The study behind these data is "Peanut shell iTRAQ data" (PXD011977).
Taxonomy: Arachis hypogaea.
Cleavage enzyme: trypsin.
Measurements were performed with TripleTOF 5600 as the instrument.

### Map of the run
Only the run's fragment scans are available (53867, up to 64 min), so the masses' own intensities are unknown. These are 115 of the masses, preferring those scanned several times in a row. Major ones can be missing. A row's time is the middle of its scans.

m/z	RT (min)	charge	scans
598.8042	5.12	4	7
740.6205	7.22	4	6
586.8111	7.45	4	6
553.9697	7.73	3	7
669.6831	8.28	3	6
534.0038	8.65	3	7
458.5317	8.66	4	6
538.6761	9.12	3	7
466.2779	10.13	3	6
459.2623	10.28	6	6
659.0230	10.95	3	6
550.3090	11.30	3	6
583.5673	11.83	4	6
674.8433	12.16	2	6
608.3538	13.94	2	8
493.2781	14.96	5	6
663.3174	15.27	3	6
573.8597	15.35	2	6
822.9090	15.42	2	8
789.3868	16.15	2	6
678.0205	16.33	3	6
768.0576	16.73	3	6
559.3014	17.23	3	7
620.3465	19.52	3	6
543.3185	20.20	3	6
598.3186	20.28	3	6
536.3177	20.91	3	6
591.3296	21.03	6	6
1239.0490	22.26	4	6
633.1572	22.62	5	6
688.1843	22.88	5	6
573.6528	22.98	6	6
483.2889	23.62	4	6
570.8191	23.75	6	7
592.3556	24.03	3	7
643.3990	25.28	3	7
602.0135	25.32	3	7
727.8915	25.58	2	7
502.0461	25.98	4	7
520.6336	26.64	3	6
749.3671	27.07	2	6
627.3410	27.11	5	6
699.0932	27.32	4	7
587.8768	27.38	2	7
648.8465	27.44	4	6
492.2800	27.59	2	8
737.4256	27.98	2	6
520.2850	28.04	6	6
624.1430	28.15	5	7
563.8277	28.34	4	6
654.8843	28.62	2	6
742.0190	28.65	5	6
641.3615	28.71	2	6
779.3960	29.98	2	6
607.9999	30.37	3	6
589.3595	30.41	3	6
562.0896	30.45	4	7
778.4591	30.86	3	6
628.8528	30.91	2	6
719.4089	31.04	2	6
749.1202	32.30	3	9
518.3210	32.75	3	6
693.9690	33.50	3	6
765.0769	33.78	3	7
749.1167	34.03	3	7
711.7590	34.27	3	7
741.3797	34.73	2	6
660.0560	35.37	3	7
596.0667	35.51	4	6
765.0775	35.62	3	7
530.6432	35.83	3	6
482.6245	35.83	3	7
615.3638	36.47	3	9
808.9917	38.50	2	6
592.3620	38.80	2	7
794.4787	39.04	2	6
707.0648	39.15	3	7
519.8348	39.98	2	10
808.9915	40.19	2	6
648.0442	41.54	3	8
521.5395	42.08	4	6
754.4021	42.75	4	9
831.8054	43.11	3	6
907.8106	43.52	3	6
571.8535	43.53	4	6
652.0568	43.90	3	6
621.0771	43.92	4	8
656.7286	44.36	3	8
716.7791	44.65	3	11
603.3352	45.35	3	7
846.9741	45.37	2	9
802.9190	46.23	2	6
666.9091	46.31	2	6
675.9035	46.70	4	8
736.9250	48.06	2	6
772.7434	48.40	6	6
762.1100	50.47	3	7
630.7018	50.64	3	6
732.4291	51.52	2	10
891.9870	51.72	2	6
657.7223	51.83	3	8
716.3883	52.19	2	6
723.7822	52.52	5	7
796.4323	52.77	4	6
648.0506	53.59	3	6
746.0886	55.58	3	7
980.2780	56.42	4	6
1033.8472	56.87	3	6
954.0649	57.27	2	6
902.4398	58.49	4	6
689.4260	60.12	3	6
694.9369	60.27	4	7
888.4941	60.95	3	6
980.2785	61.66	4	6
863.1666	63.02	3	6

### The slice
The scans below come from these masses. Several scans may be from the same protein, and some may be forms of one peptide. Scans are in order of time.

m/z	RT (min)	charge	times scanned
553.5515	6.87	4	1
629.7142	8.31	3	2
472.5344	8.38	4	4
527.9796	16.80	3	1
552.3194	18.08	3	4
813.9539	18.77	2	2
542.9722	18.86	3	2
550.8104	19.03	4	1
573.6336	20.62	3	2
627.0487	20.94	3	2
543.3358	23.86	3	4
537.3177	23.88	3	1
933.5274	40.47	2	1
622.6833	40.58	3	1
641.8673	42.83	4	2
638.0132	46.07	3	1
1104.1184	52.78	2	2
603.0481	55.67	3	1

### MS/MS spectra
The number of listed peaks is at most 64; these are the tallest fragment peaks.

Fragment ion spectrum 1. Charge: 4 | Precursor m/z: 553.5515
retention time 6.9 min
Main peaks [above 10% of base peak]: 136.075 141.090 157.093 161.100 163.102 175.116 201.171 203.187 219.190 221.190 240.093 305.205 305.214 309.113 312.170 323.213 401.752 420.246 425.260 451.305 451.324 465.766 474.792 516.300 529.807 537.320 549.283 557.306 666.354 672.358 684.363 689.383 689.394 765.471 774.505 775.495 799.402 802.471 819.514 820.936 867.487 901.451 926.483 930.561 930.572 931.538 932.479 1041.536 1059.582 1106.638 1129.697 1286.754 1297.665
Fragment annotation: 175.116 = y1 | 312.170 = y2 | 425.260 = y3 | 684.363 = y5 | 689.394 = b4 | 802.471 = b5 | 401.752 = b5^2 | 465.766 = b6^2 | 529.807 = b7^2 | 672.358 = b4-17 | 549.283 = prec-17^4
Best hit: (itraq8)-RGGNLQQVQQNQMLHR - 0.90
Protein: Polyadenylate-binding protein (Ahy_B09g099273, A0A444XTB3)

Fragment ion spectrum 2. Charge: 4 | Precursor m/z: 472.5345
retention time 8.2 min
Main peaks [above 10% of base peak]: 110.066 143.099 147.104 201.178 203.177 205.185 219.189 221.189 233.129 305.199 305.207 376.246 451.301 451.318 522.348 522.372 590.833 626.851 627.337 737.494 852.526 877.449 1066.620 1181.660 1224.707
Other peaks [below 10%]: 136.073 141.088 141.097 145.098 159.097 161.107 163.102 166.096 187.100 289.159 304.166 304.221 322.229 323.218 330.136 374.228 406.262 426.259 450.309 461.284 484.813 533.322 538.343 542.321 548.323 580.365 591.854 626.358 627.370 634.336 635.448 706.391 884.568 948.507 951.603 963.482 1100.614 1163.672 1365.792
Fragment annotation: 451.318 = y1 | 522.348 = y2 | 635.448 = y3 | 852.526 = b2 | 951.603 = b3 | 1066.620 = b4 | 1181.660 = b5 | 626.851 = b6^2 | 1365.792 = b7 | 1163.672 = b5-18
Best hit: (itraq8)-K(itraq8)DVDDAIAK(itraq8) - 0.99
Protein: Pyruvate dehydrogenase E1 component subunit alpha (Ahy_B05g078082, A0A444Z6A6)

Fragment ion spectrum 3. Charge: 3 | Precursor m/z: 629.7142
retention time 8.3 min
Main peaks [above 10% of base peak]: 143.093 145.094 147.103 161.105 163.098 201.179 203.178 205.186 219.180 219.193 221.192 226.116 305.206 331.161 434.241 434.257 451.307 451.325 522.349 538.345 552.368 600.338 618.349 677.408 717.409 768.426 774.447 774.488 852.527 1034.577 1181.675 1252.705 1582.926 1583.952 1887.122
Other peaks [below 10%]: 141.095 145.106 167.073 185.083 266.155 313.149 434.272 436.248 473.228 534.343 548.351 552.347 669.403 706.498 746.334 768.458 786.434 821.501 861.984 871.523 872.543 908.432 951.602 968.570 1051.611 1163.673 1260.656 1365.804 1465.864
The same neutral mass as scan 2, in a different charge state and at about the same time. The peaks in common include that scan's b2, b3, b5, b7, y1 and y2.
Fragment annotation: 451.325 = y1 | 522.349 = y2 | 821.501 = y5 | 852.527 = b2 | 951.602 = b3 | 1181.675 = b5 | 1252.705 = b6 | 1365.804 = b7 | 1163.673 = b5-18 | 618.349 = b6-17^2 | 1887.122 = prec
Best hit: (itraq8)-K(itraq8)DVDDAIAK(itraq8) - 0.99
Protein: Pyruvate dehydrogenase E1 component subunit alpha (Ahy_B05g078082, A0A444Z6A6)

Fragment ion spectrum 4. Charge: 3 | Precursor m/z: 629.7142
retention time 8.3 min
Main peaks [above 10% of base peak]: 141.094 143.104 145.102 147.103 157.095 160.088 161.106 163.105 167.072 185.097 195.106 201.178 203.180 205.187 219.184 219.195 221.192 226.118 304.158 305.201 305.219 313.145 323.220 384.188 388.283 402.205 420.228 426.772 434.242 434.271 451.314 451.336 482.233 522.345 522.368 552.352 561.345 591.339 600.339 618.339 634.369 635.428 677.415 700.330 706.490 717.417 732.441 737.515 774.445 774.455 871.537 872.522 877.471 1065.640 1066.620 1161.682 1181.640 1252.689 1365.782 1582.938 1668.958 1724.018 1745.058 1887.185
The same precursor as scan 3 and at about the same time. The peaks in common include that scan's b6, b7, y1 and y2.
Fragment annotation: 451.314 = y1 | 522.345 = y2 | 635.428 = y3 | 706.490 = y4 | 737.515 = b1 | 426.772 = b2^2 | 1066.620 = b4 | 1181.640 = b5 | 591.339 = b5^2 | 1252.689 = b6 | 1365.782 = b7 | 618.339 = b6-17^2
Best hit: (itraq8)-K(itraq8)DVDDAIAK(itraq8) - 0.99
Protein: Pyruvate dehydrogenase E1 component subunit alpha (Ahy_B05g078082, A0A444Z6A6)

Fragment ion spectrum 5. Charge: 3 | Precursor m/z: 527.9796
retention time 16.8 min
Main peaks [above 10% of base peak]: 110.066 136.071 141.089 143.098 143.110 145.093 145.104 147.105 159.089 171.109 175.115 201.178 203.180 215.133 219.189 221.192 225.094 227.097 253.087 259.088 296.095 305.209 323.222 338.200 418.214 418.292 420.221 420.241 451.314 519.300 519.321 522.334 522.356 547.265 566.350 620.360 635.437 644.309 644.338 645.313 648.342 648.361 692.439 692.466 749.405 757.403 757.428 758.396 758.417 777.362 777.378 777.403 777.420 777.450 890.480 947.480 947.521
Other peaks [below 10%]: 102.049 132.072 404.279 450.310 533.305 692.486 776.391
Fragment annotation: 451.314 = y1 | 522.356 = y2 | 635.437 = y3 | 692.466 = y4 | 420.241 = b1 | 519.300 = b2 | 648.342 = b3 | 777.403 = b4 | 890.480 = b5 | 947.480 = b6 | 620.360 = a3
Best hit: (itraq8)-DVEEIGIAK(itraq8) - 0.99
Protein: Mce/MlaD domain-containing protein (Ahy_A07g031539, A0A445C4C4)

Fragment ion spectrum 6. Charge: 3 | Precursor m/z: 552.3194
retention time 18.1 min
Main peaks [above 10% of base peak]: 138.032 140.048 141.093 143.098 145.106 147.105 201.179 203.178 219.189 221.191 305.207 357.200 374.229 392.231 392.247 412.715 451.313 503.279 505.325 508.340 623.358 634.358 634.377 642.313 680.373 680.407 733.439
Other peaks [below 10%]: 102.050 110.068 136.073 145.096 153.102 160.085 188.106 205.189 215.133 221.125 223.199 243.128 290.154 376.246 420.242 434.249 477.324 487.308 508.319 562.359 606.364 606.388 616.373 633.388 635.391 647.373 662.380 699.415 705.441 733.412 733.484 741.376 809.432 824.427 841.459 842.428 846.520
Fragment annotation: 451.313 = y1 | 508.340 = y2 | 623.358 = y3 | 809.432 = y5 | 392.247 = b1 | 505.325 = b2 | 634.377 = b3 | 733.439 = b4 | 846.520 = b5 | 662.380 = y4-18 | 616.373 = b3-18 | 606.388 = a3 | 705.441 = a4
Best hit: (itraq8)-SIEVLEGDGK(itraq8) - 0.99
Protein: Bet v I/Major latex protein domain-containing protein (Ahy_A05g025363, A0A445D8I2)

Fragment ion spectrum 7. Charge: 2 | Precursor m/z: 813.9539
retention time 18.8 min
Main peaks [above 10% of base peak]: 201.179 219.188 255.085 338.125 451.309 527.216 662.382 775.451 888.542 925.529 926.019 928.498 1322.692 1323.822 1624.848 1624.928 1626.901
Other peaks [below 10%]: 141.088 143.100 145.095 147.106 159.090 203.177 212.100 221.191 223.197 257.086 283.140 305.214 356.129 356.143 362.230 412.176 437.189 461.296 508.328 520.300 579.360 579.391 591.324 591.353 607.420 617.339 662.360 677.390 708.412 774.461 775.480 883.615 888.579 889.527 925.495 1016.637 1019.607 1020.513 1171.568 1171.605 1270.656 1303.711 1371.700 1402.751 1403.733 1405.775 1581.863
Fragment annotation: 677.390 = b4 | 1020.513 = b7 | 305.214 = intact tag
Best hit: (itraq8)-DSGILDDVGK(itraq8) - 0.50; something else - 0.50
Protein: Imidazole glycerol phosphate synthase hisHF (Ahy_A07g031270, A0A445C3F2), if the peptide is right

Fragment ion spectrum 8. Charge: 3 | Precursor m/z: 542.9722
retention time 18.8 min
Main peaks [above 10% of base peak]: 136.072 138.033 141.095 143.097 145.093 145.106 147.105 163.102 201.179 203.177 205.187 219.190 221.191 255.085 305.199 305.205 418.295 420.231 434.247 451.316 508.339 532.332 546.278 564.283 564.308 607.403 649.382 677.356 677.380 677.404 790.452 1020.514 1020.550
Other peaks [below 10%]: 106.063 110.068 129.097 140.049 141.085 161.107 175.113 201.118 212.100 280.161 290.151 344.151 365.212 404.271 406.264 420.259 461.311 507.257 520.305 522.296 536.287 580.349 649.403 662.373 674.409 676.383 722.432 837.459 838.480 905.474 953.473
Fragment annotation: 451.316 = y1 | 508.339 = y2 | 607.403 = y3 | 722.432 = y4 | 837.459 = y5 | 420.231 = b1 | 564.283 = b3 | 677.380 = b4 | 790.452 = b5 | 905.474 = b6 | 1020.514 = b7 | 546.278 = b3-18 | 649.382 = a4
Best hit: (itraq8)-DSGILDDVGK(itraq8) - 0.99
Protein: Imidazole glycerol phosphate synthase hisHF (Ahy_A07g031270, A0A445C3F2)

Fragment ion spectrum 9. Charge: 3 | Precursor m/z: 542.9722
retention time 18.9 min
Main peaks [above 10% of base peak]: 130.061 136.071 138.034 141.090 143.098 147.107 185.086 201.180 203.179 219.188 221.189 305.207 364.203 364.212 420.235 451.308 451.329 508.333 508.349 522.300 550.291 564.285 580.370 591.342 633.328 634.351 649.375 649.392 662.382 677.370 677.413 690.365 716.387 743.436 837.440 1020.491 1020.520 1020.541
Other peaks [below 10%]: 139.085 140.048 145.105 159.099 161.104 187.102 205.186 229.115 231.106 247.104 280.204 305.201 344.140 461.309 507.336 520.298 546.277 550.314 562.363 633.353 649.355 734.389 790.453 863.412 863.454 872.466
The same precursor as scan 8 and at about the same time. The peaks in common include that scan's b1, b3, b4, b5, y1 and y2.
Fragment annotation: 451.308 = y1 | 508.333 = y2 | 420.235 = b1 | 564.285 = b3 | 677.370 = b4 | 790.453 = b5 | 546.277 = b3-18 | 649.375 = a4 | 344.140 = int(LDD) | 305.207 = intact tag
Best hit: (itraq8)-DSGILDDVGK(itraq8) - 0.99
Protein: Imidazole glycerol phosphate synthase hisHF (Ahy_A07g031270, A0A445C3F2)

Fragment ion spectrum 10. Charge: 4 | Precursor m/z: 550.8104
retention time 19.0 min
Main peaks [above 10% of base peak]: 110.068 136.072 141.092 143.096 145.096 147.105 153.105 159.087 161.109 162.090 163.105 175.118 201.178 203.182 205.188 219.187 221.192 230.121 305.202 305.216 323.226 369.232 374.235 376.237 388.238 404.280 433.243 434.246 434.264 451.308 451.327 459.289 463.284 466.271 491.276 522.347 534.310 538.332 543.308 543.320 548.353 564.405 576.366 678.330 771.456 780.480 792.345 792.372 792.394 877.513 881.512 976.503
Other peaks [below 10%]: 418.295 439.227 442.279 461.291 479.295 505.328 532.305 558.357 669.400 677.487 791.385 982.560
Fragment annotation: -
Best hit: no peptide assigned

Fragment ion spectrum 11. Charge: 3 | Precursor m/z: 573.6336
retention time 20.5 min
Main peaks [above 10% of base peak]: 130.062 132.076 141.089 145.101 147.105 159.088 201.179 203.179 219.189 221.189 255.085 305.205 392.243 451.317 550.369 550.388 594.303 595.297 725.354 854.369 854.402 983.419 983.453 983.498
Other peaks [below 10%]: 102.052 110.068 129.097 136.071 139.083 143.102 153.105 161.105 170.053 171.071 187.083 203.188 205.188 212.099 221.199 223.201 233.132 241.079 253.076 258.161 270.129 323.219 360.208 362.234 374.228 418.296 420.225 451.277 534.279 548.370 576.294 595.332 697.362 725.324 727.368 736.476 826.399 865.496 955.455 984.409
Fragment annotation: 451.317 = y1 | 550.388 = y2 | 736.476 = y3 | 865.496 = y4 | 392.243 = b1 | 594.303 = b3 | 725.354 = b4 | 854.402 = b5 | 983.419 = b6 | 576.294 = b3-18 | 451.277 = a2
Best hit: (itraq8)-SSDMEEWVK(itraq8) - 0.99
Protein: Peroxisomal and mitochondrial division factor (Ahy_A07g031388, A0A445C3P1)

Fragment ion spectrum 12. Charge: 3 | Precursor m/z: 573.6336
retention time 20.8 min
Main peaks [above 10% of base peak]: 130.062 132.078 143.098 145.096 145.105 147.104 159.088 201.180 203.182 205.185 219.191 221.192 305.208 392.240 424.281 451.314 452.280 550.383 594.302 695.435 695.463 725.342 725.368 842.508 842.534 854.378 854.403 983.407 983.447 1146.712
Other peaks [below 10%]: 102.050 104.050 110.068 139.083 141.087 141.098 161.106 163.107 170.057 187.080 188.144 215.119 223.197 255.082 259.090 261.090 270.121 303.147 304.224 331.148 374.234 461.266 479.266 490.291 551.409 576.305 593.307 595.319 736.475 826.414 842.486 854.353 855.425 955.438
Same precursor as scan 11 and at about the same time. The peaks in common include scan 11's b1, b3, b4, y1, y2 and y3.
Fragment annotation: 451.314 = y1 | 550.383 = y2 | 736.475 = y3 | 392.240 = b1 | 594.302 = b3 | 725.342 = b4 | 854.378 = b5 | 983.447 = b6 | 461.266 = b2-18 | 104.050 = immonium M
Best hit: (itraq8)-SSDMEEWVK(itraq8) - 0.99
Protein: Peroxisomal and mitochondrial division factor (Ahy_A07g031388, A0A445C3P1)

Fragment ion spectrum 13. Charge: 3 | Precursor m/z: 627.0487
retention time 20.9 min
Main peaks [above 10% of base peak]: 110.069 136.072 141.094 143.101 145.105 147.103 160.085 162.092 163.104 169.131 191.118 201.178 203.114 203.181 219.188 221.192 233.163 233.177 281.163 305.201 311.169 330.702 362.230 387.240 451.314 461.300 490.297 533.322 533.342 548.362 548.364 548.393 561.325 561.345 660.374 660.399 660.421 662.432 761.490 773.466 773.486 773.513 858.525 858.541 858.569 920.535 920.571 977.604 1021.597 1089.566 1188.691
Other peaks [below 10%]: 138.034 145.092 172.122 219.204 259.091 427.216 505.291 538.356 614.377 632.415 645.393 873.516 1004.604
Fragment annotation: 451.314 = y1 | 548.364 = y2 | 761.490 = y4 | 858.541 = y5 | 362.230 = b1 | 490.297 = b2 | 561.325 = b3 | 660.399 = b4 | 773.486 = b5 | 920.535 = b6 | 1021.597 = b7 | 645.393 = y3-17 | 533.342 = a3 | 311.169 = int(PVN)
Best hit: (itraq8)-GQAVIFTPVNPK(itraq8) - 0.99
Protein: Miraculin (Ahy_B05g074359, A0A444YYM6)

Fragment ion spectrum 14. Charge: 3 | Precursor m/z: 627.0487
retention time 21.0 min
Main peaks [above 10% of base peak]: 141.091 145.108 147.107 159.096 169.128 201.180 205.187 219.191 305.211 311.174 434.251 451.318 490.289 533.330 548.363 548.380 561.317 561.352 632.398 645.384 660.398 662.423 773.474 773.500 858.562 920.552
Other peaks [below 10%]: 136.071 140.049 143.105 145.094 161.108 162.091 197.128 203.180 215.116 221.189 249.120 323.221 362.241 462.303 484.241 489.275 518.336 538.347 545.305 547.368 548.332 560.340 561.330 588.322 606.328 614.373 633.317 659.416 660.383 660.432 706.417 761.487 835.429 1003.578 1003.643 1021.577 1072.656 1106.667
Same precursor as scan 13 and at about the same time. The peaks in common include scan 13's b2, b3, b4, b5, b6, y1, y2 and y4.
Fragment annotation: 451.318 = y1 | 548.363 = y2 | 662.423 = y3 | 761.487 = y4 | 1106.667 = y7 | 362.241 = b1 | 490.289 = b2 | 561.330 = b3 | 660.398 = b4 | 773.474 = b5 | 920.552 = b6 | 645.384 = y3-17 | 545.305 = y7-17^2 | 1003.578 = b7-18 | 462.303 = a2 | 533.330 = a3 | 311.174 = int(PVN) | 305.211 = intact tag
Best hit: (itraq8)-GQAVIFTPVNPK(itraq8) - 0.99
Protein: Miraculin (Ahy_B05g074359, A0A444YYM6)

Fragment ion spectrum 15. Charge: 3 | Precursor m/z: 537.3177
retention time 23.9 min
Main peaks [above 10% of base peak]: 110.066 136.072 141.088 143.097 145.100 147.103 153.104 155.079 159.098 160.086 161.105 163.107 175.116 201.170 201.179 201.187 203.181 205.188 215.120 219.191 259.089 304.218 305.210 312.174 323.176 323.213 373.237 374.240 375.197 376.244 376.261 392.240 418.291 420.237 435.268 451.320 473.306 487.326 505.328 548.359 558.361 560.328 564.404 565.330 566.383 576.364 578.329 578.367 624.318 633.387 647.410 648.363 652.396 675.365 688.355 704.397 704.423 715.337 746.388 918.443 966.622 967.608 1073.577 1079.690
Fragment annotation: -
Best hit: not identified

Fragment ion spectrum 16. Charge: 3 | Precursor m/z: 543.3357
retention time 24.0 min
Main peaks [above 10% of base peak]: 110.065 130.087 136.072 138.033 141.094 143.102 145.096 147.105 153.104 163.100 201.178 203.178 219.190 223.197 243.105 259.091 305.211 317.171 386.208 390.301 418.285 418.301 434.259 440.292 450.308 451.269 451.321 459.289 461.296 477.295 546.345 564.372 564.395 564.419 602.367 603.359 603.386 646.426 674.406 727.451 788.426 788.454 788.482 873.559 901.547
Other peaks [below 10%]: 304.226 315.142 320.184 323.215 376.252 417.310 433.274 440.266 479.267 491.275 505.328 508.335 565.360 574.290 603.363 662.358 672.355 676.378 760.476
Fragment annotation: 451.321 = y1 | 564.395 = y2 | 727.451 = y3 | 418.301 = b1 | 546.345 = b2 | 603.386 = b3 | 674.406 = b4 | 788.454 = b5 | 901.547 = b6 | 390.301 = a1 | 305.211 = intact tag
Best hit: (itraq8)-LQGANLYLK(itraq8) - 0.99
Protein: Polyadenylate-binding protein (Ahy_B09g099273, A0A444XTB3)

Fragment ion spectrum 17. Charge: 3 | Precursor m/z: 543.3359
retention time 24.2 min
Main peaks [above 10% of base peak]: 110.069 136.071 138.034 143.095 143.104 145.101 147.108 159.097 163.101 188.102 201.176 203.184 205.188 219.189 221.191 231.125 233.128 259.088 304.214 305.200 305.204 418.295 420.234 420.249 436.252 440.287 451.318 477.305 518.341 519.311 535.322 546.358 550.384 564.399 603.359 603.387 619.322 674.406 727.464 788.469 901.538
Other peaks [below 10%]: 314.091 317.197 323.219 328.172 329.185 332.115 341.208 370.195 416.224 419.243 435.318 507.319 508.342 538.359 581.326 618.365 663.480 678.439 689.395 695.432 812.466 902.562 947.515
The same precursor as scan 16 and at about the same time. The peaks in common include that scan's b2, b3, b4, b5, b6, y1, y2 and y3.
Fragment annotation: 451.318 = y1 | 564.399 = y2 | 727.464 = y3 | 418.295 = b1 | 546.358 = b2 | 603.387 = b3 | 674.406 = b4 | 788.469 = b5 | 901.538 = b6
Best hit: (itraq8)-LQGANLYLK(itraq8) - 0.99
Protein: Polyadenylate-binding protein (Ahy_B09g099273, A0A444XTB3)

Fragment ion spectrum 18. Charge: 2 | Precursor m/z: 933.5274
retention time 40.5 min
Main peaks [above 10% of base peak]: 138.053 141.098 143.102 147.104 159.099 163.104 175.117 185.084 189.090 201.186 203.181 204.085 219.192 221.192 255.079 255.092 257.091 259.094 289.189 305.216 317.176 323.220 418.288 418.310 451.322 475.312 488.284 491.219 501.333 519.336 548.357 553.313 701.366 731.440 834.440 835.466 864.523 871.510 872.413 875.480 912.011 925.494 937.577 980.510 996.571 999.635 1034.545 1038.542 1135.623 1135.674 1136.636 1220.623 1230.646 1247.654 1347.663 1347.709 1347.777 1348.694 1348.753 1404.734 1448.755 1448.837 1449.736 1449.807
Fragment annotation: 175.117 = y1 | 488.284 = y4 | 871.510 = y9 | 1034.545 = y10 | 1135.623 = y11 | 1347.709 = y13 | 1448.755 = y14 | 519.336 = b2 | 731.440 = b4 | 501.333 = b2-18 | 305.216 = intact tag
Best hit: (itraq8)-LTPDTYIGAAAELAR - 0.99
Protein: Adenylosuccinate lyase (Ahy_B07g087856, A0A444YD57)

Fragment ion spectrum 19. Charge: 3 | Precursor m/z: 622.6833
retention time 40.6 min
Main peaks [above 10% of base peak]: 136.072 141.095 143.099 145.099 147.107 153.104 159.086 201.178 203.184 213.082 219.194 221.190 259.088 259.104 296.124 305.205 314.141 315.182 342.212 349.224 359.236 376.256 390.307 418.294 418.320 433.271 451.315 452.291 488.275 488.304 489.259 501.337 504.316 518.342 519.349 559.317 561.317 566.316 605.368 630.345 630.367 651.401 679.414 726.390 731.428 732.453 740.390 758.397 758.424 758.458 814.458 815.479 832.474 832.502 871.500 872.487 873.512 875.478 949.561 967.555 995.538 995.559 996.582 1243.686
The same neutral mass as scan 18, at another charge and at about the same time. Shared peaks include scan 18's b2, b4, y4 and y9.
Fragment annotation: 359.236 = y3 | 488.275 = y4 | 559.317 = y5 | 630.367 = y6 | 758.424 = y8 | 871.500 = y9 | 418.294 = b1 | 519.349 = b2 | 731.428 = b4 | 832.474 = b5 | 995.538 = b6 | 342.212 = y3-17 | 740.390 = y8-18 | 501.337 = b2-18 | 814.458 = b5-18 | 390.307 = a1
Best hit: (itraq8)-LTPDTYIGAAAELAR - 0.99
Protein: Adenylosuccinate lyase (Ahy_B07g087856, A0A444YD57)

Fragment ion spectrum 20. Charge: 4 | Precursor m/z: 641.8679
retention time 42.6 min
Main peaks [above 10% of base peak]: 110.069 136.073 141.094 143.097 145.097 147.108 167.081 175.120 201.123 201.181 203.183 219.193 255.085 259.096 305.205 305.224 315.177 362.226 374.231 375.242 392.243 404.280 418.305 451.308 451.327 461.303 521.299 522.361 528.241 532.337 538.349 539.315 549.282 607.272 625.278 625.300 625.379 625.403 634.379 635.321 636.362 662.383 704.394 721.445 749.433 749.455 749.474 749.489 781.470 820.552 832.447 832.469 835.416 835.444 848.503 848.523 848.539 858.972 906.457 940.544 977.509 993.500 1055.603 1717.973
Fragment annotation: 538.349 = y2 | 625.379 = y3 | 781.470 = y5 | 858.972 = y14^2 | 392.243 = b1 | 539.315 = b2 | 636.362 = b3 | 749.455 = b4 | 848.523 = b5 | 521.299 = b2-18 | 625.278 = int(PPSLDD)
Best hit: (itraq8)-SFPLVPPSLDDPITGVSSK(itraq8) - 0.90
Protein: 2-hydroxyisoflavanone dehydratase (DS421_19g674250, A0A6B9VER0)

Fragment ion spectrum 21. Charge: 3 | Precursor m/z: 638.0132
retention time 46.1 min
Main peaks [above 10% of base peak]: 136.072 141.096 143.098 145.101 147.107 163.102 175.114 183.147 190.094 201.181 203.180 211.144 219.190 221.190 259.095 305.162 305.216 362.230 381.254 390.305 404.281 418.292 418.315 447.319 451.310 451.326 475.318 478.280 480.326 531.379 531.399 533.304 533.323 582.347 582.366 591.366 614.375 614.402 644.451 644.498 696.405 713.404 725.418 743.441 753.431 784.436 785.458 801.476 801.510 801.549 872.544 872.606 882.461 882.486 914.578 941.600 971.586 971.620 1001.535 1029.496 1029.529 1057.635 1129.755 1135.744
Fragment annotation: 451.326 = y1 | 582.366 = y2 | 713.404 = y3 | 784.436 = y4 | 418.292 = b1 | 533.323 = b2 | 696.405 = b3 | 882.461 = b5 | 1029.529 = b6 | 390.305 = a1 | 1001.535 = a6 | 305.216 = intact tag
Best hit: (itraq8)-IDYGEFVAMMK(itraq8) - 0.99
Protein: non-specific serine/threonine protein kinase (Ahy_B09g099165, A0A444XT22)

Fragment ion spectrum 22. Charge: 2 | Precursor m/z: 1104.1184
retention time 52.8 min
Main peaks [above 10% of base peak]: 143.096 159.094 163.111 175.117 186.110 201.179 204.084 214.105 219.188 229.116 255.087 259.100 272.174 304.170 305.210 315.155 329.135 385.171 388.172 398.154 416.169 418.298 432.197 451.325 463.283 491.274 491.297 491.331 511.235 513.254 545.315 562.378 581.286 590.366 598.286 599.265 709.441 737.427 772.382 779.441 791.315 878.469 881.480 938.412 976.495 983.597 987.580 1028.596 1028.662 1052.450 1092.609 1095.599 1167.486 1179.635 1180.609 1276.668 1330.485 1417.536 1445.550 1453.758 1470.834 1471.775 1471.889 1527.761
Fragment annotation: -
Best hit: not identified

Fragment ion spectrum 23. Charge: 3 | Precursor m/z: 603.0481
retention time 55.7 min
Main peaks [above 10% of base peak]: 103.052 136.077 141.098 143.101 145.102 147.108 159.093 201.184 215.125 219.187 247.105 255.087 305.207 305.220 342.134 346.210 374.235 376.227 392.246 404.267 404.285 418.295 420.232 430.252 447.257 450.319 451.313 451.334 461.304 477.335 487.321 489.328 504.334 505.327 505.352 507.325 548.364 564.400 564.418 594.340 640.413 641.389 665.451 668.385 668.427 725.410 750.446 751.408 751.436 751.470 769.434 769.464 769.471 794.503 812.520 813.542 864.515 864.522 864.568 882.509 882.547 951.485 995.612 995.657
Fragment annotation: 451.313 = y1 | 564.400 = y2 | 665.451 = y3 | 812.520 = y4 | 392.246 = b1 | 505.327 = b2 | 668.385 = b3 | 769.434 = b4 | 882.509 = b5 | 995.612 = b6 | 794.503 = y4-18 | 487.321 = b2-18 | 751.436 = b4-18 | 864.515 = b5-18 | 477.335 = a2 | 136.077 = immonium Y
Best hit: (itraq8)-SIYTLIFTLK(itraq8) - 0.99
Protein: Mce/MlaD domain-containing protein (Ahy_A07g031539, A0A445C4C4)

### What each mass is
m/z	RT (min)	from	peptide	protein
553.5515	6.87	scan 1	(itraq8)-RGGNLQQVQQNQMLHR	Polyadenylate-binding protein (A0A444XTB3)
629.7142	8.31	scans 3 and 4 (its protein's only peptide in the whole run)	(itraq8)-K(itraq8)DVDDAIAK(itraq8)	Pyruvate dehydrogenase E1 component subunit alpha (A0A444Z6A6) (rests on one peptide)
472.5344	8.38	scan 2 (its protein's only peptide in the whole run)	(itraq8)-K(itraq8)DVDDAIAK(itraq8)	Pyruvate dehydrogenase E1 component subunit alpha (A0A444Z6A6) (rests on one peptide)
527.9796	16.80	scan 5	(itraq8)-DVEEIGIAK(itraq8)	Mce/MlaD domain-containing protein (A0A445C4C4)
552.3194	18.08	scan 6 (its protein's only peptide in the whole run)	(itraq8)-SIEVLEGDGK(itraq8)	Bet v I/Major latex protein domain-containing protein (A0A445D8I2) (rests on one peptide)
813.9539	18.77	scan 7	(itraq8)-DSGILDDVGK(itraq8) (uncertain)	Imidazole glycerol phosphate synthase hisHF (A0A445C3F2), if the peptide is right
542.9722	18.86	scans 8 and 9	(itraq8)-DSGILDDVGK(itraq8)	Imidazole glycerol phosphate synthase hisHF (A0A445C3F2)
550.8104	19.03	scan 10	not assigned	-
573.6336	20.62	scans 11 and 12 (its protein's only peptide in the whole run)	(itraq8)-SSDMEEWVK(itraq8)	Peroxisomal and mitochondrial division factor (A0A445C3P1) (rests on one peptide)
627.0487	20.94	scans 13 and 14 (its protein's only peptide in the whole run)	(itraq8)-GQAVIFTPVNPK(itraq8)	Miraculin (A0A444YYM6) (rests on one peptide)
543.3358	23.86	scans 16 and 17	(itraq8)-LQGANLYLK(itraq8)	Polyadenylate-binding protein (A0A444XTB3)
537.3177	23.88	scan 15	not assigned	-
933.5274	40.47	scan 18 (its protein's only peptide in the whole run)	(itraq8)-LTPDTYIGAAAELAR	Adenylosuccinate lyase (A0A444YD57) (rests on one peptide)
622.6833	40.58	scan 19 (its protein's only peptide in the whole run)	(itraq8)-LTPDTYIGAAAELAR	Adenylosuccinate lyase (A0A444YD57) (rests on one peptide)
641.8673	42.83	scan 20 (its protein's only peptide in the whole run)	(itraq8)-SFPLVPPSLDDPITGVSSK(itraq8)	2-hydroxyisoflavanone dehydratase (A0A6B9VER0) (rests on one peptide)
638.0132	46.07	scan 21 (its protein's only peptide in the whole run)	(itraq8)-IDYGEFVAMMK(itraq8)	non-specific serine/threonine protein kinase (A0A444XT22) (rests on one peptide)
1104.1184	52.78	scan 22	not assigned	-
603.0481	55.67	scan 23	(itraq8)-SIYTLIFTLK(itraq8)	Mce/MlaD domain-containing protein (A0A445C4C4)

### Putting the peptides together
- Scans 1, 16 and 17: 2 peptides of Polyadenylate-binding protein (Ahy_B09g099273, A0A444XTB3). These scans cover residues 310-318 and 488-503 of its 643 residues.
- Scans 5 and 23: 2 peptides of Mce/MlaD domain-containing protein (Ahy_A07g031539, A0A445C4C4). These scans cover residues 264-272 and 382-391 of its 424 residues.